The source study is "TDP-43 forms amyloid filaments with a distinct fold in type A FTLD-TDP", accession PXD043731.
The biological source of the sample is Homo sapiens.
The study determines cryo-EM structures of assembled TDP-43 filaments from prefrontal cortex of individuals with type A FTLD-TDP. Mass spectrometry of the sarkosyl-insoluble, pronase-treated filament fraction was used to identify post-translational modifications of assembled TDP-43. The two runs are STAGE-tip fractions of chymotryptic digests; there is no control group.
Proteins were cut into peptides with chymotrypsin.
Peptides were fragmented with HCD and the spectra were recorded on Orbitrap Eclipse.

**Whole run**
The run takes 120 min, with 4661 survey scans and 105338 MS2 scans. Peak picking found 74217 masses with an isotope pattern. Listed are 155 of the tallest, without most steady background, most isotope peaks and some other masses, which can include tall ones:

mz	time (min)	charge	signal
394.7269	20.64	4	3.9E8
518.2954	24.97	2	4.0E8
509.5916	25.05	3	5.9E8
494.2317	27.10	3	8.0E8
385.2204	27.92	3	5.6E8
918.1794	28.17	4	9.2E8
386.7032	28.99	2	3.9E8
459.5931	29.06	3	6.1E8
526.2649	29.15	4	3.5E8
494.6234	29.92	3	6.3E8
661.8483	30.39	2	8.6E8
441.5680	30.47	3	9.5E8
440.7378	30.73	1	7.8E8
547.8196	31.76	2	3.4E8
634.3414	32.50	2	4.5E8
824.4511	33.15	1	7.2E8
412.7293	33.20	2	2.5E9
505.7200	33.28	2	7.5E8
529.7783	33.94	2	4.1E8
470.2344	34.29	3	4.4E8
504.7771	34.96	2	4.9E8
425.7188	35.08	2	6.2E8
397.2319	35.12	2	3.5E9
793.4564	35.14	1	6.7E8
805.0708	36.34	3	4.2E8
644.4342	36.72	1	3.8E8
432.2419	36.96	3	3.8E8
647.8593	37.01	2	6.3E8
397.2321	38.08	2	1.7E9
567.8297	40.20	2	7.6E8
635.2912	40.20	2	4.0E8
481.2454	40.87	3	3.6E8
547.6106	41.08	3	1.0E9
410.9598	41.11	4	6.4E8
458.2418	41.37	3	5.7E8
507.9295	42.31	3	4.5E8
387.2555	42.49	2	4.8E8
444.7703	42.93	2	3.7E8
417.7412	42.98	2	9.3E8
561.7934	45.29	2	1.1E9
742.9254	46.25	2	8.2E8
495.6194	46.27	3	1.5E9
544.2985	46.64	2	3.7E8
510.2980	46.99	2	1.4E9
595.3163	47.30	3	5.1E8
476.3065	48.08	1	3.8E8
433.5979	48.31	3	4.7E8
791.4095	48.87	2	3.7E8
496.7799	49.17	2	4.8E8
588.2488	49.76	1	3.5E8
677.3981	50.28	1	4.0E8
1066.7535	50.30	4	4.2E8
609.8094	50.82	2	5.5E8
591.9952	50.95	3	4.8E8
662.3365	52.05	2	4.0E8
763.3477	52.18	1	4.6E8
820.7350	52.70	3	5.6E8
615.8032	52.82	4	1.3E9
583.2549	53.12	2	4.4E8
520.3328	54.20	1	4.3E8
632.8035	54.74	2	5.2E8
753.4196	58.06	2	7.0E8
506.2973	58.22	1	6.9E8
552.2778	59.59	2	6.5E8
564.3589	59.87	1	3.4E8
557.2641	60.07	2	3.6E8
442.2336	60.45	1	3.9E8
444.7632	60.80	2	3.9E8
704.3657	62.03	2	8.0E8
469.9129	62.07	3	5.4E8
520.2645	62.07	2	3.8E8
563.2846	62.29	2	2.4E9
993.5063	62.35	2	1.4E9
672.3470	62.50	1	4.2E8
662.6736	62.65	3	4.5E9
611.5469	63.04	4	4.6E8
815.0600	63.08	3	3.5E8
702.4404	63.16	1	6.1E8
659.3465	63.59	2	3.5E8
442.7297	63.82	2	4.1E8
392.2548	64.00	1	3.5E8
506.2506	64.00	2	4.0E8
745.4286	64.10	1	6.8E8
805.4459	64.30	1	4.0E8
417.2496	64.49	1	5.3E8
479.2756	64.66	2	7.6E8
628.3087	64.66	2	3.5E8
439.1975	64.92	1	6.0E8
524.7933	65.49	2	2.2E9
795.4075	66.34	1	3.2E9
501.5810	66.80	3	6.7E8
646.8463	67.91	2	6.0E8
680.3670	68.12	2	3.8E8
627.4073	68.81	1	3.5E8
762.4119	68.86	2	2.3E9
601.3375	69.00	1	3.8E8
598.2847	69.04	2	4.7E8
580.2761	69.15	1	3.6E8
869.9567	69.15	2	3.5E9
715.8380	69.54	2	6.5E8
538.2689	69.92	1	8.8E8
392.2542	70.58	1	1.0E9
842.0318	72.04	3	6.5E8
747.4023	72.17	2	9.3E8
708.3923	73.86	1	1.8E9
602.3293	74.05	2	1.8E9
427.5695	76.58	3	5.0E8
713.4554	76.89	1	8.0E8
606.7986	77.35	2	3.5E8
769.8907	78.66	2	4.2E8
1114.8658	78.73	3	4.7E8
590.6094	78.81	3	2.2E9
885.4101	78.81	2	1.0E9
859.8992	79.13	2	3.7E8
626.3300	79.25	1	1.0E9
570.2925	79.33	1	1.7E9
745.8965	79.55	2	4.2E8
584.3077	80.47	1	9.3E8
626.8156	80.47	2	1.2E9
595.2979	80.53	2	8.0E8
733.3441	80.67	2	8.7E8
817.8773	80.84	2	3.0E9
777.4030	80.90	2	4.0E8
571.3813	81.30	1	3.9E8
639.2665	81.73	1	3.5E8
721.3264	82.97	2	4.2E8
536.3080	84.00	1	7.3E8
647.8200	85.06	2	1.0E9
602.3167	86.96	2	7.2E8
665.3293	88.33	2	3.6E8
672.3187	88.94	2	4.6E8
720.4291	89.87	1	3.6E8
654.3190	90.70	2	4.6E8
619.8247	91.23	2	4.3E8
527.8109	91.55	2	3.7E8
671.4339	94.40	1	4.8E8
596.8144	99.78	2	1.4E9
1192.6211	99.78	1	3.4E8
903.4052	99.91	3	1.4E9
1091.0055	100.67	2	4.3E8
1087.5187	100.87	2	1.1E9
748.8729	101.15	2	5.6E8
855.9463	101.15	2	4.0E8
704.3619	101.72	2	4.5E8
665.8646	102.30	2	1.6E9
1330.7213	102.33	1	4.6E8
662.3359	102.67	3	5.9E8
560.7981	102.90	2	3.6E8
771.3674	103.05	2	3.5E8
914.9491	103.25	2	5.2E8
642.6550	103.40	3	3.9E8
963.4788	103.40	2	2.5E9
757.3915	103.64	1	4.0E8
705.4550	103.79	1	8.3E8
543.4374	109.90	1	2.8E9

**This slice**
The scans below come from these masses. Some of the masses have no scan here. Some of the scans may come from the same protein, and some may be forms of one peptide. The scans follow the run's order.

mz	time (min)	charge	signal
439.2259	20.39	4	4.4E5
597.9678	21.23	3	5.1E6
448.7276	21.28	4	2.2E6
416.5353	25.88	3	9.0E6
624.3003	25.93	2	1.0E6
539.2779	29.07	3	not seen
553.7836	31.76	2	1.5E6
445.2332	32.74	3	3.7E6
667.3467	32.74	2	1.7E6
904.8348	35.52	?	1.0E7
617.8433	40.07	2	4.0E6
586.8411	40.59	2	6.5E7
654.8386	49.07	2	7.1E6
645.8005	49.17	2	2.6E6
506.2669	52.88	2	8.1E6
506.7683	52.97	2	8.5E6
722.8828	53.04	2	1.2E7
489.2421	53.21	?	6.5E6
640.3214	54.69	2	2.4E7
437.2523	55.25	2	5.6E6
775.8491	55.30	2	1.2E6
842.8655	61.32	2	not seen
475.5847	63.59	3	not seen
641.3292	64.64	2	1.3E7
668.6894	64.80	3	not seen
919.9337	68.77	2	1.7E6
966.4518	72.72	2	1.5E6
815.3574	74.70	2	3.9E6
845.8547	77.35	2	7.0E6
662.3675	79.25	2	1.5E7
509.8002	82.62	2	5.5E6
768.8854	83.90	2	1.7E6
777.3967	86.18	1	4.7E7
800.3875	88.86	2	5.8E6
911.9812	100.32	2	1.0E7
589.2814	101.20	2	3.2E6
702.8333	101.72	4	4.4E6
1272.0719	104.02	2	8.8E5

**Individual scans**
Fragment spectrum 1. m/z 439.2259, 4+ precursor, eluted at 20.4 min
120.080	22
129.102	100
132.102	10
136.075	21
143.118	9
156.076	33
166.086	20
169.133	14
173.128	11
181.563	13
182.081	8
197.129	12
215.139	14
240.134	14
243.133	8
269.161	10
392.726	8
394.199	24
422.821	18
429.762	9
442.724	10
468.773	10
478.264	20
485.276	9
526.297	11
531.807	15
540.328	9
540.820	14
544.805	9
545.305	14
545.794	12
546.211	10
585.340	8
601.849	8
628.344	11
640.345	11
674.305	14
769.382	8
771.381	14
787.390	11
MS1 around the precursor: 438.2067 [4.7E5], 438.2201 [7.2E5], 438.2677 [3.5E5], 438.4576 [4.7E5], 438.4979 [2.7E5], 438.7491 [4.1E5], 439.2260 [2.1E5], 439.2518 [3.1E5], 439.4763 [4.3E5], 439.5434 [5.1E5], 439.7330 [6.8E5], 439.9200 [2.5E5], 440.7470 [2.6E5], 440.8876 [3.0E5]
Best candidate: IKRC(cam)NDPVMNEKLH - 0.99
Identified fragments: 156.08 (y1); 394.20 (b6^2); 771.38 (y6); 526.30 (y4); 640.35 (y5); 787.39 (b6); 442.72 (b7^2); 546.21 (RC(cam)ND internal); 269.16 (y2); 769.38 (b6-H2O)

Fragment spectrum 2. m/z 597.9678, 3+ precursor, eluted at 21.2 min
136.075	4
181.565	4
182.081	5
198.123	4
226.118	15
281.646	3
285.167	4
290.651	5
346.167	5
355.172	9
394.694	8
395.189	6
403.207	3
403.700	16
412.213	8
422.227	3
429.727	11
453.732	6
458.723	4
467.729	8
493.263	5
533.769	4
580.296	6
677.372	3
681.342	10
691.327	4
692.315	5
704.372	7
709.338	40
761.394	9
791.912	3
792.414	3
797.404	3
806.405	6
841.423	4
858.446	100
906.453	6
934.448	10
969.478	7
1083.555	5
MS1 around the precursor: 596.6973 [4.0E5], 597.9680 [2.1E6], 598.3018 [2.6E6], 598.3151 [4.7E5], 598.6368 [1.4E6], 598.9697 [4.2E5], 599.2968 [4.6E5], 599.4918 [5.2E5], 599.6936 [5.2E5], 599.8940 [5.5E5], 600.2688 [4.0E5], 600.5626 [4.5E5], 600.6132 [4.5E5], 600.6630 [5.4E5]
Best candidate: QRHASEPQPGPRAPTY - 0.99
Identified fragments: 858.45 (y8); 709.34 (b6); 403.70 (b7^2); 226.12 (PQ internal); 429.73 (y8^2); 681.34 (a6); 934.45 (b8); 761.39 (y7); 355.17 (b6^2); 467.73 (b8^2); 394.69 (b7-H2O^2); 704.37 (y6); 969.48 (y9-NH3); 395.19 (b7-NH3^2); 580.30 (b5); 906.45 (a8); 493.26 (b4); 692.32 (b6-NH3); 346.17 (b6-H2O^2); 182.08 (y1); 1083.56 (y10); 290.65 (b5^2); 458.72 (b8-H2O^2); 136.08 (Imm-Y); 198.12 (PQ-CO internal); 691.33 (b6-H2O); 285.17 (b2); 533.77 (y10-NH3^2); 841.42 (y8-NH3); 422.23 (b3); 797.40 (b15-NH3^2); 281.65 (b5-H2O^2)

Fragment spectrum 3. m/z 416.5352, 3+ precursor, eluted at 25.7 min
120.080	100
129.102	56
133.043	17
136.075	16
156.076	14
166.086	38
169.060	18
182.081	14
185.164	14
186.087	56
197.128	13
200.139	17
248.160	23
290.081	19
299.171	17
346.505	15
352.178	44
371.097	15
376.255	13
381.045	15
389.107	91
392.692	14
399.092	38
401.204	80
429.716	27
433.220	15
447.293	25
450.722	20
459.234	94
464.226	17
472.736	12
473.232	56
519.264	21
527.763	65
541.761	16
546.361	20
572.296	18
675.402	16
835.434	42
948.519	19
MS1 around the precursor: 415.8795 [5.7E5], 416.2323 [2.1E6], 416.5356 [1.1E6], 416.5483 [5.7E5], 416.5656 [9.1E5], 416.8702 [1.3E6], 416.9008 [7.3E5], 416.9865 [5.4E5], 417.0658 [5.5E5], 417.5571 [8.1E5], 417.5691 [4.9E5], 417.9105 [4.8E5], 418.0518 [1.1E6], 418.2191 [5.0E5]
Best candidate: RFERPDGSHF - 0.99
Identified fragments: 120.08 (Imm-F); 401.20 (b6^2); 473.23 (b8^2); 166.09 (y1); 429.72 (b7^2); 572.30 (b4-NH3); 464.23 (b8-H2O^2); 541.76 (b9^2); 433.22 (b3); 392.69 (b6-NH3^2)

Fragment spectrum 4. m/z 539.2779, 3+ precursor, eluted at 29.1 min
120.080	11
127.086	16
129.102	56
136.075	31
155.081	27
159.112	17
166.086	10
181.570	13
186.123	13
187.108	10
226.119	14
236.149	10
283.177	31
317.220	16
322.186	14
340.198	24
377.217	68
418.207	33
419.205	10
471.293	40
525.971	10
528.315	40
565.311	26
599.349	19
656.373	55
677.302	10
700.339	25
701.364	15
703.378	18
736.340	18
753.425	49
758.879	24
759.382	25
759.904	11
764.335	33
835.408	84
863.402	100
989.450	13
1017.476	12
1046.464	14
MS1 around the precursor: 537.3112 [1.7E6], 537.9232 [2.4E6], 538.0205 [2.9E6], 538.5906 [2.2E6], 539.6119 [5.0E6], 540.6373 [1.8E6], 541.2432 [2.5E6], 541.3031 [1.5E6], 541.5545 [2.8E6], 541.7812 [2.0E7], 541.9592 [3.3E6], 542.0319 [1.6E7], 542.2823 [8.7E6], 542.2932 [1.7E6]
Best candidate: VSQGRDGYPGAGPGKGL - 0.99
Identified fragments: 863.40 (b8); 835.41 (a8); 377.22 (y9^2); 656.37 (y8); 753.43 (y9); 471.29 (y5); 528.32 (y6); 283.18 (PGK internal); 136.08 (Imm-Y); 155.08 (PG internal); 759.38 (y16^2+i); 700.34 (b7); 758.88 (y16^2); 340.20 (GPGK internal); 599.35 (y7); 159.11 (y3^2); 127.09 (PG-CO internal); 317.22 (y3); 226.12 (PGA internal); 186.12 (GK internal); 1017.48 (b10); 236.15 (y5^2); 187.11 (b2)

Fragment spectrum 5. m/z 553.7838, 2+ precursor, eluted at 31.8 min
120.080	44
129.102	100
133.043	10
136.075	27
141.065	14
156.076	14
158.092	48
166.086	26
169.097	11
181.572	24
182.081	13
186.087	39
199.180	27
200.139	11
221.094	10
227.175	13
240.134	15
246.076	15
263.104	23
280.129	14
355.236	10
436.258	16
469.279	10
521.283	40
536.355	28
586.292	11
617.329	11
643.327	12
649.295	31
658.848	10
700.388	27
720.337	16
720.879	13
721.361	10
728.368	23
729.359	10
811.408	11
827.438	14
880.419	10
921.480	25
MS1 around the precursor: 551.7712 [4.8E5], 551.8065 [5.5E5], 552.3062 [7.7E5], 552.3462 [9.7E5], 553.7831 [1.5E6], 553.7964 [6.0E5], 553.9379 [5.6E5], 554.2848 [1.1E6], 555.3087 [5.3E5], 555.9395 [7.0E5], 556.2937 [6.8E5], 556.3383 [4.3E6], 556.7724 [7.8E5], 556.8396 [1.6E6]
Best candidate: NASAKNLQNF - 0.80; alternatively another sequence or form - 0.20
Identified fragments: 158.09 (a2); 120.08 (Imm-F); 186.09 (b2); 166.09 (y1); 921.48 (y8); 263.10 (y2-NH3); 827.44 (b8); 280.13 (y2); 586.29 (b6)

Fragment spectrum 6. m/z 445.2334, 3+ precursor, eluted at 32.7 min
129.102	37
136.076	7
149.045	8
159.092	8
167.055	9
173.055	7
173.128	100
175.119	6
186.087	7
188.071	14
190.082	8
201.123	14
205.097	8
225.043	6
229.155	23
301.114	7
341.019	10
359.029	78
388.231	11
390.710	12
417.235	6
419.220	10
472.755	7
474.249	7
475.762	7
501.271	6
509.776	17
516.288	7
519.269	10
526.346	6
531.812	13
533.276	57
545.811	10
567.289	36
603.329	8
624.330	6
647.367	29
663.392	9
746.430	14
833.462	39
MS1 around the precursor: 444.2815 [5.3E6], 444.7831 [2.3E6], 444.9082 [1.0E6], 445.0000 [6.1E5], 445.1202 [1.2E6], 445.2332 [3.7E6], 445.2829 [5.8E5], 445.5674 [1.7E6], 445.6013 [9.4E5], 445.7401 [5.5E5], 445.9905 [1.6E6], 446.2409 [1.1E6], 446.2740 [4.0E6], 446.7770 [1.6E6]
Best candidate: SLDGQSVKRSAW - 0.99
Identified fragments: 173.13 (a2); 833.46 (y7); 567.29 (y10^2); 647.37 (y5); 509.78 (y9^2); 746.43 (y6); 201.12 (b2); 519.27 (y4); 159.09 (Imm-W); 205.10 (y1); 472.76 (y8-NH3^2); 186.09 (GQ internal); 301.11 (DGQ internal); 173.06 (DG internal); 417.24 (y7^2)

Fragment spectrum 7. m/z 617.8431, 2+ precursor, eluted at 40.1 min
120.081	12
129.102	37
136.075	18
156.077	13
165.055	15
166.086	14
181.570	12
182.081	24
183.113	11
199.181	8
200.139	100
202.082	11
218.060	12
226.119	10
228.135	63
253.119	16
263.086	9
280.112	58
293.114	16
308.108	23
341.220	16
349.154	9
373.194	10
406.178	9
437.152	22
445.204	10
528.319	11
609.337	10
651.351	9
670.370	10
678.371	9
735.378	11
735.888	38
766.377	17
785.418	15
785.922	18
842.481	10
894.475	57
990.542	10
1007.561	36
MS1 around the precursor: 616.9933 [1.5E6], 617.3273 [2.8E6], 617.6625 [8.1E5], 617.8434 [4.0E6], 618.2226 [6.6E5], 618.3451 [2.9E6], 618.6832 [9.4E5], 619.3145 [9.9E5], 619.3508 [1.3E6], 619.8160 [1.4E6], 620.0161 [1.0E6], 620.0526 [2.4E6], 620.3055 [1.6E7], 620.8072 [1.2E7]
Best candidate: NLIKDKGVNSF - 0.99
Identified fragments: 200.14 (a2); 228.14 (b2); 894.48 (y8); 1007.56 (y9); 766.38 (y7); 341.22 (b3); 253.12 (y2); 166.09 (y1); 120.08 (Imm-F); 202.08 (NS internal); 990.54 (y9-NH3); 609.34 (p-NH3^2); 349.15 (y3-H2O); 651.35 (y6)

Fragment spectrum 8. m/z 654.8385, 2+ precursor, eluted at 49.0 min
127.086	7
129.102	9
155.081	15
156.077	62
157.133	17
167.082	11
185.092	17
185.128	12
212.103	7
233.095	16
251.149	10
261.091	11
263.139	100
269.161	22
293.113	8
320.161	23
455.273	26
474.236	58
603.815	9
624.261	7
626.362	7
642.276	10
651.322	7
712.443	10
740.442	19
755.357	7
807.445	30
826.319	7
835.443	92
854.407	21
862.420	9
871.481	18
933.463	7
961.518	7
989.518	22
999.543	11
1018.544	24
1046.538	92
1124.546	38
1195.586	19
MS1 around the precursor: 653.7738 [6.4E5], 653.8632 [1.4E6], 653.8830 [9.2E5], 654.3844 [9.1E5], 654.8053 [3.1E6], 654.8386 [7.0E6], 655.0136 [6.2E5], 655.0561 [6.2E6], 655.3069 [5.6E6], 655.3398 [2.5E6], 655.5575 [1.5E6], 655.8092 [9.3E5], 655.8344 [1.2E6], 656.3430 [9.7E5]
Best candidate: LAGGRPPGEPGGPF - 0.90
Identified fragments: 263.14 (y2); 835.44 (b9); 1046.54 (b12); 474.24 (y5); 1124.55 (y12); 807.45 (a9); 455.27 (b5); 1018.54 (a12); 320.16 (y3); 989.52 (b11); 854.41 (y9); 1195.59 (y13); 157.13 (a2); 155.08 (PG internal); 185.13 (b2); 212.10 (PGG internal); 961.52 (a11); 127.09 (PG-CO internal)

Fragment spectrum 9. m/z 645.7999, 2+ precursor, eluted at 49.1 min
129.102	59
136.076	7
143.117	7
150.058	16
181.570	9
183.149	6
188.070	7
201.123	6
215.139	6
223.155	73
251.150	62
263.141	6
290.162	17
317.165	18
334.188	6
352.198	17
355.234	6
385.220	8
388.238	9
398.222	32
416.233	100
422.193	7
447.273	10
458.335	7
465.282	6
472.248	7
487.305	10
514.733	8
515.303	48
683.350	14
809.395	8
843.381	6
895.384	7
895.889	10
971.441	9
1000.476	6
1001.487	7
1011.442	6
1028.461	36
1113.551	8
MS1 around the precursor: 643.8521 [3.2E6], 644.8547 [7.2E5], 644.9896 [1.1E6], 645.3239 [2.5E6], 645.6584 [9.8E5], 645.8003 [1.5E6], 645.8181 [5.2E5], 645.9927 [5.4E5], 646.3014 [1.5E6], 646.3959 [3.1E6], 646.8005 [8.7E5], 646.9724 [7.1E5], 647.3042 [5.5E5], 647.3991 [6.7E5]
Best candidate: DLRSPNC(cam)QGLM - 0.99
Identified fragments: 1028.46 (b9); 150.06 (y1); 683.35 (b6); 971.44 (b8); 385.22 (b3); 514.73 (b9^2); 472.25 (b4); 422.19 (b7^2); 201.12 (a2); 1011.44 (b9-NH3); 843.38 (b7); 263.14 (y2)

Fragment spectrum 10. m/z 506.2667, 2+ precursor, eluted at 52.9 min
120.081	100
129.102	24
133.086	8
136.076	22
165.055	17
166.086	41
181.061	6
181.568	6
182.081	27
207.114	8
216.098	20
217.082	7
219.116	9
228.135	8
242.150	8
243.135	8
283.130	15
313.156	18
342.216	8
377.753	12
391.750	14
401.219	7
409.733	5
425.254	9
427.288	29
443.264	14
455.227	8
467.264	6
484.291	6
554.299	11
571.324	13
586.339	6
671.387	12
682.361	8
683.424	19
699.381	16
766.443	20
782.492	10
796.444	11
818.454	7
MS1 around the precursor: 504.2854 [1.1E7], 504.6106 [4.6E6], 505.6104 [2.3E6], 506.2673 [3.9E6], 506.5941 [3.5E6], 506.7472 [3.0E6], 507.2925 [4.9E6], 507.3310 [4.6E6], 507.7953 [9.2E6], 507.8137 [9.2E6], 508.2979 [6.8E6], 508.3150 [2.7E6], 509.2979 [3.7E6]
Best candidate: SQKVQQFF - 0.99
Identified fragments: 120.08 (Imm-F); 166.09 (y1); 216.10 (b2); 313.16 (y2); 699.38 (b6); 443.26 (b4); 571.32 (b5); 671.39 (a6); 796.44 (y6); 554.30 (b5-NH3); 425.25 (b4-H2O); 682.36 (b6-NH3); 228.14 (VQ internal); 484.29 (QKVQ internal)

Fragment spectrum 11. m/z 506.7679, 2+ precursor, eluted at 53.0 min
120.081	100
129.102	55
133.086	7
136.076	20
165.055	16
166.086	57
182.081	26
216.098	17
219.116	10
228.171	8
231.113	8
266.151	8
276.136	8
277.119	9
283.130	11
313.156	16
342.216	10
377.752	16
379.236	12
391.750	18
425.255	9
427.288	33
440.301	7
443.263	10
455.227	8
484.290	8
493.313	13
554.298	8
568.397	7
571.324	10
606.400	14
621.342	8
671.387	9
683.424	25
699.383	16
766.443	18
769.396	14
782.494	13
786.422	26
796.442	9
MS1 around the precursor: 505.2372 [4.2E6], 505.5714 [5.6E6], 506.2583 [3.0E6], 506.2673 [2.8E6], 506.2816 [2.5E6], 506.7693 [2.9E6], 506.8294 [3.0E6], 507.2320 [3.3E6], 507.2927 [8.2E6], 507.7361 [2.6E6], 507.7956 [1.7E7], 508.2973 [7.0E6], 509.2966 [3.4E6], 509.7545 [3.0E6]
Best candidate: SQKVQQFF as its M+1 isotope - 0.99
Identified fragments: 120.08 (Imm-F); 166.09 (y1); 216.10 (b2); 699.38 (b6); 313.16 (y2); 571.32 (b5); 443.26 (b4); 671.39 (a6); 425.26 (b4-H2O); 796.44 (y6); 554.30 (b5-NH3); 484.29 (QKVQ internal)

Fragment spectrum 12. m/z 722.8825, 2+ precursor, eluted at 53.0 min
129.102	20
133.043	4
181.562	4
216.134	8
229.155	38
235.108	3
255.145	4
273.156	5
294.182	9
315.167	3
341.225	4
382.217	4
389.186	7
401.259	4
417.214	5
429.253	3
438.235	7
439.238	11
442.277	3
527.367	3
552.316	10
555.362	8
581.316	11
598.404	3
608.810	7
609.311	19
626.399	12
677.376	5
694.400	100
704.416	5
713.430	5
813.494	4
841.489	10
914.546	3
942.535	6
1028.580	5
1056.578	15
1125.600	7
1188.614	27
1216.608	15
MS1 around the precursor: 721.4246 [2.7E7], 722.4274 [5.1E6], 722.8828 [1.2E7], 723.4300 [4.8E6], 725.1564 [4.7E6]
Best candidate: RAITIASQTNC(cam)PL - 0.99
Identified fragments: 229.16 (y2); 1188.61 (a11); 1056.58 (b10); 1216.61 (b11); 626.40 (b6); 841.49 (b8); 555.36 (b5); 389.19 (y3); 608.81 (b11^2); 942.54 (b9); 1028.58 (a10); 713.43 (b7); 813.49 (a8); 133.04 (Imm-C(cam)); 527.37 (a5); 914.55 (a9); 598.40 (a6); 442.28 (b4)

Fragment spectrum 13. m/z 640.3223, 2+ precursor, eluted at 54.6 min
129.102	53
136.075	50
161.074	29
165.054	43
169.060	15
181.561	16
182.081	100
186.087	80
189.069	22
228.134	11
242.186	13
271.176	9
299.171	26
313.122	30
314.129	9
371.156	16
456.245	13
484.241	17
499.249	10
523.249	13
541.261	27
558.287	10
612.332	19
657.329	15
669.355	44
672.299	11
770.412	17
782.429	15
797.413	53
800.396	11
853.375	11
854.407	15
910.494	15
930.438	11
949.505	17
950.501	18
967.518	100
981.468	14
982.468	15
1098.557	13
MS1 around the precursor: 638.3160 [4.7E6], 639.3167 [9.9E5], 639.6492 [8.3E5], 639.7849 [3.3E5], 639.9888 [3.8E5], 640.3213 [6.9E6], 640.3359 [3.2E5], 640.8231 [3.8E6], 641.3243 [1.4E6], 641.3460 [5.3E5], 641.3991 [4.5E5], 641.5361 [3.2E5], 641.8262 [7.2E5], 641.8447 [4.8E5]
Best candidate: ANIKPSEGLGMY - 0.99
Identified fragments: 967.52 (b10); 182.08 (y1); 186.09 (b2); 797.41 (b8); 136.08 (Imm-Y); 313.12 (y2); 161.07 (GM-CO internal); 541.26 (PSEGLG internal); 299.17 (b3); 189.07 (GM internal); 950.50 (b10-NH3); 949.51 (b10-H2O); 484.24 (PSEGL internal); 371.16 (PSEG internal); 982.47 (y9+i); 910.49 (b9); 169.06 (b2-NH3); 981.47 (y9); 1098.56 (b11); 242.19 (IK internal); 853.38 (y8); 228.13 (NI internal); 271.18 (a3)

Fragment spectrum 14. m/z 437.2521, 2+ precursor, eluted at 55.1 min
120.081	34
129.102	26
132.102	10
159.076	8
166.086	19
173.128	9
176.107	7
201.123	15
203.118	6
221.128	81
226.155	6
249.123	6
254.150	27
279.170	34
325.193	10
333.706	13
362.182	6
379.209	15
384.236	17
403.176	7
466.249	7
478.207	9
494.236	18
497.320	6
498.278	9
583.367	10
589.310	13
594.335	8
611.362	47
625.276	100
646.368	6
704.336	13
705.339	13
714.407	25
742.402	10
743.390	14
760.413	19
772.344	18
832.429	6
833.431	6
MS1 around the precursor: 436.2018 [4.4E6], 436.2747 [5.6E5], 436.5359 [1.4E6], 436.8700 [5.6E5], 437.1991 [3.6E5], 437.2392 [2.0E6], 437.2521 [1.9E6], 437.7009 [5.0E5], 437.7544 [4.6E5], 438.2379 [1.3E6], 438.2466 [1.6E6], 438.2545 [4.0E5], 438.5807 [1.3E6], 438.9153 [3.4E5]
Best candidate: LNRINML - 0.99
Identified fragments: 611.36 (b5); 714.41 (a6); 760.41 (y6); 384.24 (b3); 743.39 (y6-NH3); 132.10 (y1); 742.40 (b6); 583.37 (a5); 594.34 (b5-NH3); 497.32 (b4); 646.37 (y5)

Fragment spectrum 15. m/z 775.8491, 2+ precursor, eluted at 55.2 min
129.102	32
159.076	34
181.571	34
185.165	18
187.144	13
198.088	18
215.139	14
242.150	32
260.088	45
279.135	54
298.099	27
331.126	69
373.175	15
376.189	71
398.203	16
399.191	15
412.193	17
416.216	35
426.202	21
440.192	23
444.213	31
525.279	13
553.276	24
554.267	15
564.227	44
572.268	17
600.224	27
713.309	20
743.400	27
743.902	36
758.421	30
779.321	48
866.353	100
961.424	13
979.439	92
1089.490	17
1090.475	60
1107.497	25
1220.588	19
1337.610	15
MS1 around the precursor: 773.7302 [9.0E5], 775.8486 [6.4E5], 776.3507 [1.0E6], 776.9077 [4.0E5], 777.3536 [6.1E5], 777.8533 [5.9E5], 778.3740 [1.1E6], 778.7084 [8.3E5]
Best candidate: ASGDLQLSGSAHC(cam)TF - 0.99
Identified fragments: 866.35 (y8); 979.44 (y9); 331.13 (b4); 1090.48 (y10-NH3); 779.32 (y7); 260.09 (SGD internal); 564.23 (y4); 416.22 (a5); 159.08 (b2); 242.15 (LQ internal); 444.21 (b5); 298.10 (HC(cam) internal); 1107.50 (y10); 426.20 (b5-H2O); 1220.59 (y11); 198.09 (b3-H2O); 1089.49 (y10-H2O); 572.27 (b6); 373.18 (SGDL internal); 554.27 (b6-H2O); 961.42 (y9-H2O)

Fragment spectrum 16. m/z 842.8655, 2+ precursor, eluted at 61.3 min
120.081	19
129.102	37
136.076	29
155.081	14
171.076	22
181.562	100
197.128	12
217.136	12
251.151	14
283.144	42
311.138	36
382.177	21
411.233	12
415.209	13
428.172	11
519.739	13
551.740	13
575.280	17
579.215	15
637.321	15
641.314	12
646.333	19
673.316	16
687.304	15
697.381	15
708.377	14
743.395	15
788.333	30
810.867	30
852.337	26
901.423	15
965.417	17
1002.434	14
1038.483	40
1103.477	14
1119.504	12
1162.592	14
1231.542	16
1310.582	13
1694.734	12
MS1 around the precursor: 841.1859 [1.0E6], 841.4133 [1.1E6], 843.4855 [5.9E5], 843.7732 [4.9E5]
Best candidate: YFAAEHLDDM(ox)NRW as its M+1 isotope - 0.85; alternatively another sequence or form - 0.15
Identified fragments: 283.14 (a2); 1038.48 (y8-CH4SO); 311.14 (b2); 788.33 (y6-CH4SO); 136.08 (Imm-Y); 852.34 (y6); 382.18 (b3); 120.08 (Imm-F); 965.42 (y7); 901.42 (y7-CH4SO); 687.30 (y11^2); 551.74 (y8^2); 519.74 (y8-CH4SO^2)

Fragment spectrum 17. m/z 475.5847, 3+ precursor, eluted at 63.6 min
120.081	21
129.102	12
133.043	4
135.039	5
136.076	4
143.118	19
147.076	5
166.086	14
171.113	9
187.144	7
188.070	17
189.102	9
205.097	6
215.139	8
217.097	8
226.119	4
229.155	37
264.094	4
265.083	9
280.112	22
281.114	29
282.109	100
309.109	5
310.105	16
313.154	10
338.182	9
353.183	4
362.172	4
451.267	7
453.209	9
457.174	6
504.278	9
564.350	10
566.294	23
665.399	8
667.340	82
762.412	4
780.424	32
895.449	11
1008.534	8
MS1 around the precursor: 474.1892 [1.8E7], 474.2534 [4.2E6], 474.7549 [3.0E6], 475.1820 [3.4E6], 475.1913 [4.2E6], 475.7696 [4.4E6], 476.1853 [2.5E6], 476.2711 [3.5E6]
Best candidate: SSNKIDDTIRYL - 0.90
Identified fragments: 780.42 (y6); 895.45 (y7); 564.35 (y4); 665.40 (y5); 1008.53 (y8); 451.27 (y3); 147.08 (a2); 762.41 (y6-H2O); 136.08 (Imm-Y)

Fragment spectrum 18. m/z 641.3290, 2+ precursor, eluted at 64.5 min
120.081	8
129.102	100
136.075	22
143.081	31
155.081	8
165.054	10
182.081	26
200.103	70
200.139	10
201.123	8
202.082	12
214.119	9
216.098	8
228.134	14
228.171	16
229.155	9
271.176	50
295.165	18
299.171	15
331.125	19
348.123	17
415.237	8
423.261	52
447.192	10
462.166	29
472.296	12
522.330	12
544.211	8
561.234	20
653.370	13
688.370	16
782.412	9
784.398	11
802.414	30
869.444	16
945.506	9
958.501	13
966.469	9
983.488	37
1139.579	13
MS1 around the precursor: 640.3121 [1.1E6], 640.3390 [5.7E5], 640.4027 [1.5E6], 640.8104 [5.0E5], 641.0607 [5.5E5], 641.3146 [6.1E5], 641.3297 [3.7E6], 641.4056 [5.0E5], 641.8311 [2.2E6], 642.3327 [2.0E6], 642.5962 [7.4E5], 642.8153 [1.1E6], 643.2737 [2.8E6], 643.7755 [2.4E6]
Best candidate: AAGVNSEMVKLY - 0.99
Identified fragments: 200.10 (b3); 423.26 (y3); 271.18 (a4); 983.49 (y8); 143.08 (b2); 462.17 (NSEM internal); 182.08 (y1); 136.08 (Imm-Y); 331.13 (NSE internal); 295.17 (y2); 348.12 (SEM internal); 228.17 (VK internal); 869.44 (y7); 299.17 (b4); 228.13 (AGV internal); 1139.58 (y10); 653.37 (y5); 202.08 (NS internal); 522.33 (y4); 472.30 (MVKL internal); 447.19 (SEMV internal); 214.12 (VN internal); 782.41 (y6); 966.47 (y8-NH3)

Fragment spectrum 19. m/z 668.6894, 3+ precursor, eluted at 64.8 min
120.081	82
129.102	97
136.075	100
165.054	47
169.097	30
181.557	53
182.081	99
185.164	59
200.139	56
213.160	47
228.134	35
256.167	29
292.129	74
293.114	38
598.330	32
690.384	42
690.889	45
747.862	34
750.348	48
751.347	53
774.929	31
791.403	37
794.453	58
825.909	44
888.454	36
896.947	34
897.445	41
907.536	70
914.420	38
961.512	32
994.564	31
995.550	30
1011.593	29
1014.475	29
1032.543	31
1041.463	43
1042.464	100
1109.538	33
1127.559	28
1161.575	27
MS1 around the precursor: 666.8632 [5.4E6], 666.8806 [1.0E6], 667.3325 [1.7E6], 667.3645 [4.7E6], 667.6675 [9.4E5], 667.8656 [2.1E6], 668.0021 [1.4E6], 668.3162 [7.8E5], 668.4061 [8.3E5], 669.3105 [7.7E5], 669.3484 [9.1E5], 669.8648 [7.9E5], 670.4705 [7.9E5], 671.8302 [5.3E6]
Best candidate: GVVGREPVLSKEQPAFQY - 0.90
Identified fragments: 136.08 (Imm-Y); 182.08 (y1); 129.10 (a2); 120.08 (Imm-F); 292.13 (y2-H2O); 907.54 (b9); 794.45 (b8); 690.89 (b13^2+i); 690.38 (b13^2); 293.11 (y2-NH3); 598.33 (b6); 994.56 (b10); 256.17 (b3)

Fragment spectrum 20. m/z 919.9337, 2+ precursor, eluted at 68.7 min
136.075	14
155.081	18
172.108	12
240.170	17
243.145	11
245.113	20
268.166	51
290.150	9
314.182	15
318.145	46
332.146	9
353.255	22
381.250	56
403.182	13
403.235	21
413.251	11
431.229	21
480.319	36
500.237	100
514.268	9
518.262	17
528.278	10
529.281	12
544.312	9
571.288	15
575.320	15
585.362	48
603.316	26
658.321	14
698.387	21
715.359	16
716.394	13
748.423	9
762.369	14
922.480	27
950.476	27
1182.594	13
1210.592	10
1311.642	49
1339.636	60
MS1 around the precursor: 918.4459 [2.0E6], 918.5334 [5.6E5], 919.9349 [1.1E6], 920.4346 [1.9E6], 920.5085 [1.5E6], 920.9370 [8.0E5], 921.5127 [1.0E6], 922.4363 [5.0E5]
Best candidate: AYREGYPLPYEPPATD - 0.90
Identified fragments: 500.24 (y5); 1339.64 (b11); 1311.64 (a11); 318.15 (GYP internal); 950.48 (b8); 922.48 (a8); 431.23 (GYPL internal); 136.08 (Imm-Y); 1182.59 (a10); 403.18 (y4); 1210.59 (b10)

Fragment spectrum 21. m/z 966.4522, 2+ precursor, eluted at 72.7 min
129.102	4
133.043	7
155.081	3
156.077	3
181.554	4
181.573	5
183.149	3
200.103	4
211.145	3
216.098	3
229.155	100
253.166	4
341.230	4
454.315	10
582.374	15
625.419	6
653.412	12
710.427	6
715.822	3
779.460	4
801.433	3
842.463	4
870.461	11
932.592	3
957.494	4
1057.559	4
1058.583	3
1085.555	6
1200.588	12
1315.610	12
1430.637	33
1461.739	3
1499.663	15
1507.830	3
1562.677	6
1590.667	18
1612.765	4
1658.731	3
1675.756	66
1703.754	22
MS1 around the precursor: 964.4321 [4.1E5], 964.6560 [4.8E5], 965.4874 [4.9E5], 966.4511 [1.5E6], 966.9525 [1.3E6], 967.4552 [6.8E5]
Best candidate: LRAIQAGC(cam)SQDDDC(cam)LPL - 0.99
Identified fragments: 229.16 (y2); 1675.76 (a15); 1430.64 (b13); 1703.75 (b15); 1590.67 (b14); 582.37 (b5); 653.41 (b6); 1200.59 (b11); 1315.61 (b12); 870.46 (b8); 454.32 (b4); 133.04 (Imm-C(cam)); 1562.68 (a14); 1085.56 (b10); 625.42 (a6); 710.43 (b7); 957.49 (b9); 1057.56 (a10); 341.23 (b3); 253.17 (b2-NH3); 200.10 (QA internal); 216.10 (SQ internal); 211.15 (y2-H2O); 715.82 (b13^2)

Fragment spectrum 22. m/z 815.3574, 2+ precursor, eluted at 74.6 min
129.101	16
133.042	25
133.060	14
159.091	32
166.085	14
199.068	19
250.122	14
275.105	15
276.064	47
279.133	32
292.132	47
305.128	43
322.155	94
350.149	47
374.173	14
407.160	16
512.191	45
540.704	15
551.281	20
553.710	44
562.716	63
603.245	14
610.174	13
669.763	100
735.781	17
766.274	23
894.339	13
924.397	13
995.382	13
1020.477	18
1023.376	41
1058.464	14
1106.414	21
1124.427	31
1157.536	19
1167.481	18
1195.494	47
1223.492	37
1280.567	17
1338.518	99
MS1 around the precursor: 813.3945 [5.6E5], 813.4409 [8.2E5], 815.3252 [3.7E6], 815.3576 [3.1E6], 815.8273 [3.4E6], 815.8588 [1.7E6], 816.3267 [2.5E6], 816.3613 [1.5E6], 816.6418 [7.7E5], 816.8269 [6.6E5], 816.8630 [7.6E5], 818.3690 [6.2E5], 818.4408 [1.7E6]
Best candidate: WYINEEDEKAEGF - 0.90
Identified fragments: 322.16 (a2); 350.15 (b2); 159.09 (Imm-W); 551.28 (y5); 1167.48 (y10); 1280.57 (y11); 166.09 (y1); 924.40 (y8)

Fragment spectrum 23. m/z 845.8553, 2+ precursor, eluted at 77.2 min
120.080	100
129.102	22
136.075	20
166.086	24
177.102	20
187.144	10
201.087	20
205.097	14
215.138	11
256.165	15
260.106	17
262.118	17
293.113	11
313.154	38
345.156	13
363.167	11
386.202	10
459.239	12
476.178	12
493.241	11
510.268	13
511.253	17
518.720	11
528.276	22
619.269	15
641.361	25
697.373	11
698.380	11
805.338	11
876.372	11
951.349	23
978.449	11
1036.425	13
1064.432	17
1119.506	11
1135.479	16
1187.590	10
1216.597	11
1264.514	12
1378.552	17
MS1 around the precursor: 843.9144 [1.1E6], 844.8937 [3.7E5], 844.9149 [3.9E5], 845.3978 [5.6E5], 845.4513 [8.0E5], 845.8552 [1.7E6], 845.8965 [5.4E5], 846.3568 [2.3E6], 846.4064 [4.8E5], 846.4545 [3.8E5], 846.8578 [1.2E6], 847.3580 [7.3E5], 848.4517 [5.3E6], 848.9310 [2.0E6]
Best candidate: VC(cam)KAC(cam)GC(cam)DLAEGGFF - 0.99
Identified fragments: 120.08 (Imm-F); 313.15 (y2); 166.09 (y1); 951.35 (b8); 201.09 (AE internal); 177.10 (GF-CO internal); 262.12 (GGF internal); 260.11 (b2); 1064.43 (b9); 1378.55 (b13); 1135.48 (b10); 619.27 (b5); 205.10 (GF internal); 1264.51 (b11); 476.18 (b8^2); 459.24 (b4)

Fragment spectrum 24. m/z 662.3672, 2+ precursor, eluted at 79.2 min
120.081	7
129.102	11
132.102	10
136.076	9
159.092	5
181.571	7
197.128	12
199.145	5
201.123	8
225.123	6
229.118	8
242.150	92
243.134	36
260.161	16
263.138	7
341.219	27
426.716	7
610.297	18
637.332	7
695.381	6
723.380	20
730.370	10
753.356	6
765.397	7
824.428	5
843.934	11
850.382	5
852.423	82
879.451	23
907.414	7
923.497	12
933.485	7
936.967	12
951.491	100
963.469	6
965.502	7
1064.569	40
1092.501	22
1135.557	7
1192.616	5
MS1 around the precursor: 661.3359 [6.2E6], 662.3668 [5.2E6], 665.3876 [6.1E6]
Best candidate: VSQSAHLEVIQL - 0.98
Identified fragments: 951.49 (b9); 242.15 (y2-H2O); 852.42 (b8); 1064.57 (b10); 243.13 (y2-NH3); 341.22 (VIQ internal); 723.38 (b7); 610.30 (b6); 260.16 (y2); 923.50 (a9); 132.10 (y1); 201.12 (EV-CO internal); 229.12 (EV internal); 933.49 (b9-H2O); 426.72 (b8^2); 695.38 (a7); 1192.62 (b11); 824.43 (a8)

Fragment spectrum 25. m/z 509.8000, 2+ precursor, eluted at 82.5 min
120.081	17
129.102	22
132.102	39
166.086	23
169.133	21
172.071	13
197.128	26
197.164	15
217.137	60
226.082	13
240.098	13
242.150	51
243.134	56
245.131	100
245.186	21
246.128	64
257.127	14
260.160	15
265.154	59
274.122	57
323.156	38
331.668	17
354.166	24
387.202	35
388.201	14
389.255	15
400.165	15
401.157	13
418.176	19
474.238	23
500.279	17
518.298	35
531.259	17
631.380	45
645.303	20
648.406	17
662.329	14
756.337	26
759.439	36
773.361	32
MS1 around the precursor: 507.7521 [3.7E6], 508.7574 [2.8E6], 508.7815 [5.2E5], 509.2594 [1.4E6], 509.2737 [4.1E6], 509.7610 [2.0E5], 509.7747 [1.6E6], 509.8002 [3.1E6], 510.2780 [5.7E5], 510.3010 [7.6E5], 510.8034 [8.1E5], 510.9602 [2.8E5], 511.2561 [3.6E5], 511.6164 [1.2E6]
Best candidate: KFLELQQL - 0.95
Identified fragments: 243.13 (y2-NH3); 242.15 (y2-H2O); 631.38 (b5); 132.10 (y1); 759.44 (b6); 518.30 (b4); 120.08 (Imm-F); 260.16 (y2); 389.26 (b3)

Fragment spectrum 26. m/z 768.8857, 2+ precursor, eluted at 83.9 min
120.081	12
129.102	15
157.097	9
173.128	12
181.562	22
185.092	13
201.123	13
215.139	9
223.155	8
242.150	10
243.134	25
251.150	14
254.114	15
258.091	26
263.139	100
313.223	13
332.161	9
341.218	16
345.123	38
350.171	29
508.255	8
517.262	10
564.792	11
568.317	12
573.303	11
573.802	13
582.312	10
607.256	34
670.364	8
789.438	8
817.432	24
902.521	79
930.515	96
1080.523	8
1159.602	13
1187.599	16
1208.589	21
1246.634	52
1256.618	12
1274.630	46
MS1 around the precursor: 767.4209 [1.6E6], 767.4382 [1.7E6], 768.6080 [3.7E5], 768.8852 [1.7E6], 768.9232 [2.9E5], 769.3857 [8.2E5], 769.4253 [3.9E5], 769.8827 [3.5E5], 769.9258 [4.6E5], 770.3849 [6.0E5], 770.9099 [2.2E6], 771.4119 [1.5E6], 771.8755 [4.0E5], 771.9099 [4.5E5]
Best candidate: VTQGAGRFIPC(cam)SPF - 0.99
Identified fragments: 263.14 (y2); 930.52 (b9); 902.52 (a9); 1246.63 (a12); 1274.63 (b12); 345.12 (PC(cam)S internal); 607.26 (y5); 350.17 (y3); 258.09 (PC(cam) internal); 817.43 (b8); 1208.59 (y11); 1187.60 (b11); 1159.60 (a11); 185.09 (SP internal); 201.12 (b2); 173.13 (a2); 120.08 (Imm-F); 1256.62 (b12-H2O); 332.16 (y3-H2O); 157.10 (SP-CO internal); 789.44 (a8); 1080.52 (y9); 670.36 (b7)

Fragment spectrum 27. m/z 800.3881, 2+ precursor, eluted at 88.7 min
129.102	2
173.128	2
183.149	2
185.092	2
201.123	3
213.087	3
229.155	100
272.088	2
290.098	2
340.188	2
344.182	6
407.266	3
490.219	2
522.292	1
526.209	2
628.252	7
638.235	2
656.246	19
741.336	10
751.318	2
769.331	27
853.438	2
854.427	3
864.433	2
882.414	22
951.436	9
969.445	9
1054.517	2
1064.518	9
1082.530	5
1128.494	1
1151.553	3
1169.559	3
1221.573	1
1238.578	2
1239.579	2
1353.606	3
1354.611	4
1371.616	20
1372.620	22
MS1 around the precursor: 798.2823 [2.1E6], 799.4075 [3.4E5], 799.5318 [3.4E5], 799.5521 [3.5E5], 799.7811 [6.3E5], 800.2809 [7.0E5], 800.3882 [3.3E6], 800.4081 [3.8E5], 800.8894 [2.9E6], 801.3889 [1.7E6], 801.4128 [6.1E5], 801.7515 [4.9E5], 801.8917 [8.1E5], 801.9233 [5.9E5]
Best candidate: SGVC(cam)DHIISLSSDPL - 0.99
Identified fragments: 229.16 (y2); 769.33 (b7); 882.41 (b8); 1372.62 (b13+i); 1371.62 (b13); 656.25 (b6); 741.34 (a7); 969.45 (b9); 951.44 (b9-H2O); 1064.52 (b10-H2O); 628.25 (a6); 344.18 (y3); 1082.53 (b10); 1354.61 (b13-H2O+i); 1353.61 (b13-H2O); 1169.56 (b11); 201.12 (IS internal); 1151.55 (b11-H2O); 213.09 (DP internal); 185.09 (DP-CO internal); 173.13 (IS-CO internal); 290.10 (SSD internal); 638.24 (b6-H2O); 272.09 (SSD-H2O internal); 751.32 (b7-H2O); 1239.58 (b12-H2O+i); 526.21 (C(cam)DHI internal); 1238.58 (b12-H2O)

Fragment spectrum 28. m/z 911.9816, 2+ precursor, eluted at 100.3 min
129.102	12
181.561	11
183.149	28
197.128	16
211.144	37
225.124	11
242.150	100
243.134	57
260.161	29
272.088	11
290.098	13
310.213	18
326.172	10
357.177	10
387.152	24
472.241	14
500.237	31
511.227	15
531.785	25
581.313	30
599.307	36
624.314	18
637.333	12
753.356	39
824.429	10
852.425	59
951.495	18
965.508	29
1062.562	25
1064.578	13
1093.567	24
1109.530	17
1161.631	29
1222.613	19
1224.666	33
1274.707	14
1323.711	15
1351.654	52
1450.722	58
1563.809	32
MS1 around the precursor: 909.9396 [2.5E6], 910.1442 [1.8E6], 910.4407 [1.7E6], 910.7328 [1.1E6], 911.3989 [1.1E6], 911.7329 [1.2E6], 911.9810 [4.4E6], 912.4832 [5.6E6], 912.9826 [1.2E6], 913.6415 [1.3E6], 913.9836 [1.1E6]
Against scan 24, the neutral mass is about 499.23 Da heavier. Recurring here: scan 24's y2. Shifted by that mass: that scan's b6 to 1109.53 (b11 here), b7 to 1222.61 (b12 here), b8 to 1351.65 (b13 here), b9 to 1450.72 (b14 here), b10 to 1563.81 (b15 here).
Best candidate: SSDPLVSQSAHLEVIQL - 0.99
Identified fragments: 242.15 (y2-H2O); 1450.72 (b14); 243.13 (y2-NH3); 1351.65 (b13); 211.14 (PL internal); 599.31 (b6); 1224.67 (y11); 1563.81 (b15); 500.24 (b5); 260.16 (y2); 183.15 (PL-CO internal); 387.15 (b4); 1222.61 (b12); 310.21 (PLV internal); 1109.53 (b11); 472.24 (a5); 290.10 (b3); 272.09 (b3-H2O); 326.17 (DPL internal)

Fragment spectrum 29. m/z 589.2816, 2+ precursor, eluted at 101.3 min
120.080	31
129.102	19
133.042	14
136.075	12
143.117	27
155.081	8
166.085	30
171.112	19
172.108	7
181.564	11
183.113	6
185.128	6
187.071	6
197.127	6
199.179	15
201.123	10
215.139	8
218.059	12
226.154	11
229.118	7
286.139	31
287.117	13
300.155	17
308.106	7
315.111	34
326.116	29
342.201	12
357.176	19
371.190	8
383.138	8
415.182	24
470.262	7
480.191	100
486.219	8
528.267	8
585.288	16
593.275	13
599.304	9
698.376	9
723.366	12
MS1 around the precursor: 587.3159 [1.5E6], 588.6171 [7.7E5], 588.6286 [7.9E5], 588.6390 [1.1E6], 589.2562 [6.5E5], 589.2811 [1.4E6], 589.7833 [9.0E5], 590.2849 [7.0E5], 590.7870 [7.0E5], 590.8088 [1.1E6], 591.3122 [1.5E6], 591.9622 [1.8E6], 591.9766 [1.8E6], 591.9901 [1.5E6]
Best candidate: AVDALDLPGC(cam)F - 0.99
Identified fragments: 480.19 (y4); 315.11 (PGC(cam) internal); 120.08 (Imm-F); 286.14 (b3); 166.09 (y1); 326.12 (y2); 143.12 (a2); 415.18 (DALD internal); 357.18 (b4); 171.11 (b2); 300.16 (DAL internal); 585.29 (b6); 133.04 (Imm-C(cam)); 593.28 (y5); 342.20 (LDL internal); 218.06 (GC(cam) internal); 201.12 (LD-CO internal); 698.38 (b7); 155.08 (PG internal); 383.14 (y3); 470.26 (b5); 229.12 (LD internal); 308.11 (y2-H2O); 185.13 (AL internal); 187.07 (DA internal)

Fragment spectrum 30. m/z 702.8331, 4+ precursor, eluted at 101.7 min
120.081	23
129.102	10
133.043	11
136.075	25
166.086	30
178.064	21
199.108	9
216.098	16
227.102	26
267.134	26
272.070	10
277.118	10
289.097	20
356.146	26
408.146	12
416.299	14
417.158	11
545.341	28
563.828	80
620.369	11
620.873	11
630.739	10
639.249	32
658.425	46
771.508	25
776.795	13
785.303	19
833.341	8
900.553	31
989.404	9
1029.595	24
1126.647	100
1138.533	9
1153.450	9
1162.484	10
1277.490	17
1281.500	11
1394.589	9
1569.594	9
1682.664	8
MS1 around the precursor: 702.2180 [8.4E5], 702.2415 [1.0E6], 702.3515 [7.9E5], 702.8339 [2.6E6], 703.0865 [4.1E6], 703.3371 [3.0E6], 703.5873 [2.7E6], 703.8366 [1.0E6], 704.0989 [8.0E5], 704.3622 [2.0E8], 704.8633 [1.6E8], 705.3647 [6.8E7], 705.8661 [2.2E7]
Best candidate: C(cam)QQMEREAEDYELPEEILEKIR - 0.99
Identified fragments: 1126.65 (y9); 563.83 (y9^2); 658.43 (y5); 639.25 (b10^2); 900.55 (y7); 545.34 (y4); 356.15 (PEE internal); 227.10 (PE internal); 136.08 (Imm-Y); 771.51 (y6); 1029.60 (y8); 289.10 (b2); 785.30 (b12^2); 1277.49 (b10); 416.30 (y3); 776.80 (b12-NH3^2); 620.87 (y10^2+i); 133.04 (a1); 417.16 (b3); 620.37 (y10^2); 630.74 (b10-NH3^2); 272.07 (b2-NH3); 199.11 (PE-CO internal); 1569.59 (b12); 833.34 (b6)

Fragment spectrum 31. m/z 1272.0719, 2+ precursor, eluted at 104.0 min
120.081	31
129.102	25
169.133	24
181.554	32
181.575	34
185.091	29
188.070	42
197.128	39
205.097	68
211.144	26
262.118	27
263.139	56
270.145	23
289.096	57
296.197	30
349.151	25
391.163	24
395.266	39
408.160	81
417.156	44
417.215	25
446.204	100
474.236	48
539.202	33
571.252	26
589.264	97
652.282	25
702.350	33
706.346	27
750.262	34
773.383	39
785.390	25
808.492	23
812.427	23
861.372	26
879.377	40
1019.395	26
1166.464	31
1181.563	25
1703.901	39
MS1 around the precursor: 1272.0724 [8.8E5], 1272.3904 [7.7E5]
Best candidate: C(cam)QQSMDPTAFPVPTFQDLAGFW - 0.90
Identified fragments: 589.26 (PTFQD internal); 205.10 (y1); 289.10 (b2); 474.24 (PTFQ internal); 417.16 (b3); 750.26 (b6); 702.35 (PTFQDL internal); 120.08 (Imm-F); 1166.46 (b10); 1019.40 (b9); 1181.56 (y10); 417.22 (PTAF internal); 391.16 (FQD internal); 270.15 (PTA internal)

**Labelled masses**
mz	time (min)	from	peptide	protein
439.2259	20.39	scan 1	IKRC(cam)NDPVMNEKLH	CNKSR2
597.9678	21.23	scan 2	QRHASEPQPGPRAPTY	DLGAP3
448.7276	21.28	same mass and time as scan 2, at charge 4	QRHASEPQPGPRAPTY	DLGAP3
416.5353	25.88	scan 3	RFERPDGSHF	POLDIP2
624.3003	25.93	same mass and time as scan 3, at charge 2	RFERPDGSHF	POLDIP2
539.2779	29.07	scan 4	VSQGRDGYPGAGPGKGL	DLGAP3
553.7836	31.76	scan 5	NASAKNLQNF (uncertain)	CNKSR2, if the peptide is right
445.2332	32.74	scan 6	SLDGQSVKRSAW	DLGAP3
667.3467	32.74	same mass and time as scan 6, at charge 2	SLDGQSVKRSAW	DLGAP3
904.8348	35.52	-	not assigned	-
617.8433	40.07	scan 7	NLIKDKGVNSF	DPYSL3
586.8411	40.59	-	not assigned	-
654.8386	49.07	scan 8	LAGGRPPGEPGGPF	DLGAP3
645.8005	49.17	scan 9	DLRSPNC(cam)QGLM	WDR82
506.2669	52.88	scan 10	SQKVQQFF	DLGAP3
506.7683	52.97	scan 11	SQKVQQFF as its M+1 isotope	DLGAP3
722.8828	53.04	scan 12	RAITIASQTNC(cam)PL	DPYSL3
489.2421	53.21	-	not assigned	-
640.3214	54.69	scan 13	ANIKPSEGLGMY	CNKSR2
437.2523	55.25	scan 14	LNRINML	CNKSR2
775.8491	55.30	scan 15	ASGDLQLSGSAHC(cam)TF	DPYSL3
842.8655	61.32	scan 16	YFAAEHLDDM(ox)NRW as its M+1 isotope	CNKSR2
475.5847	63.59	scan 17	SSNKIDDTIRYL	WDR82
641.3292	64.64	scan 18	AAGVNSEMVKLY	WDR82
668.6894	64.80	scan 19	GVVGREPVLSKEQPAFQY	POLDIP2
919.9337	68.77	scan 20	AYREGYPLPYEPPATD	DLGAP3
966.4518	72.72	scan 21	LRAIQAGC(cam)SQDDDC(cam)LPL	DLGAP3
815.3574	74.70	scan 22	WYINEEDEKAEGF	CNKSR2
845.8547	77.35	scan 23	VC(cam)KAC(cam)GC(cam)DLAEGGFF	ABLIM2
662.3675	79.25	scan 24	VSQSAHLEVIQL	CNKSR2
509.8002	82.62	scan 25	KFLELQQL	DLGAP3
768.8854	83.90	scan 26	VTQGAGRFIPC(cam)SPF	DPYSL3
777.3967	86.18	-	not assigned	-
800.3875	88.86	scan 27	SGVC(cam)DHIISLSSDPL	CNKSR2
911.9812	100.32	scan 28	SSDPLVSQSAHLEVIQL	CNKSR2
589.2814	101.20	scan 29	AVDALDLPGC(cam)F	DLGAP3
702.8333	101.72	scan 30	C(cam)QQMEREAEDYELPEEILEKIR	DLGAP3
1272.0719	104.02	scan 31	C(cam)QQSMDPTAFPVPTFQDLAGFW	DLGAP3

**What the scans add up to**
- Scans 1, 13, 14, 16, 22, 24, 27 and 28: 8 peptides of Connector enhancer of kinase suppressor of ras 2 (CNKSR2, Q8WXI2). These scans cover residues 192-230, 605-617, 648-667 and 940-953 of its 1034 residues. Scan 5 may belong here too.
- Scans 2, 4, 6, 8, 10, 11, 20, 21, 25, 29, 30 and 31: 11 peptides of Disks large-associated protein 3 (DLGAP3, O95886). These scans cover residues 274-287, 321-332, 337-353, 486-496, 504-520, 710-725, 738-753, 813-834, 845-852, 855-876 and 889-896 of its 979 residues.
- Scans 3 and 19: 2 peptides of Polymerase delta-interacting protein 2 (POLDIP2, Q9Y2S7). These scans cover residues 300-317 and 335-344 of its 368 residues.
- Scans 7, 12, 15 and 26: 4 peptides of Dihydropyrimidinase-related protein 3 (DPYSL3, Q14195). These scans cover residues 154-164, 238-250, 322-336 and 461-474 of its 570 residues.
- Scans 9, 17 and 18: 3 peptides of WD repeat-containing protein 82 (WDR82, Q6UXN9). These scans cover residues 81-92, 135-145 and 163-174 of its 313 residues.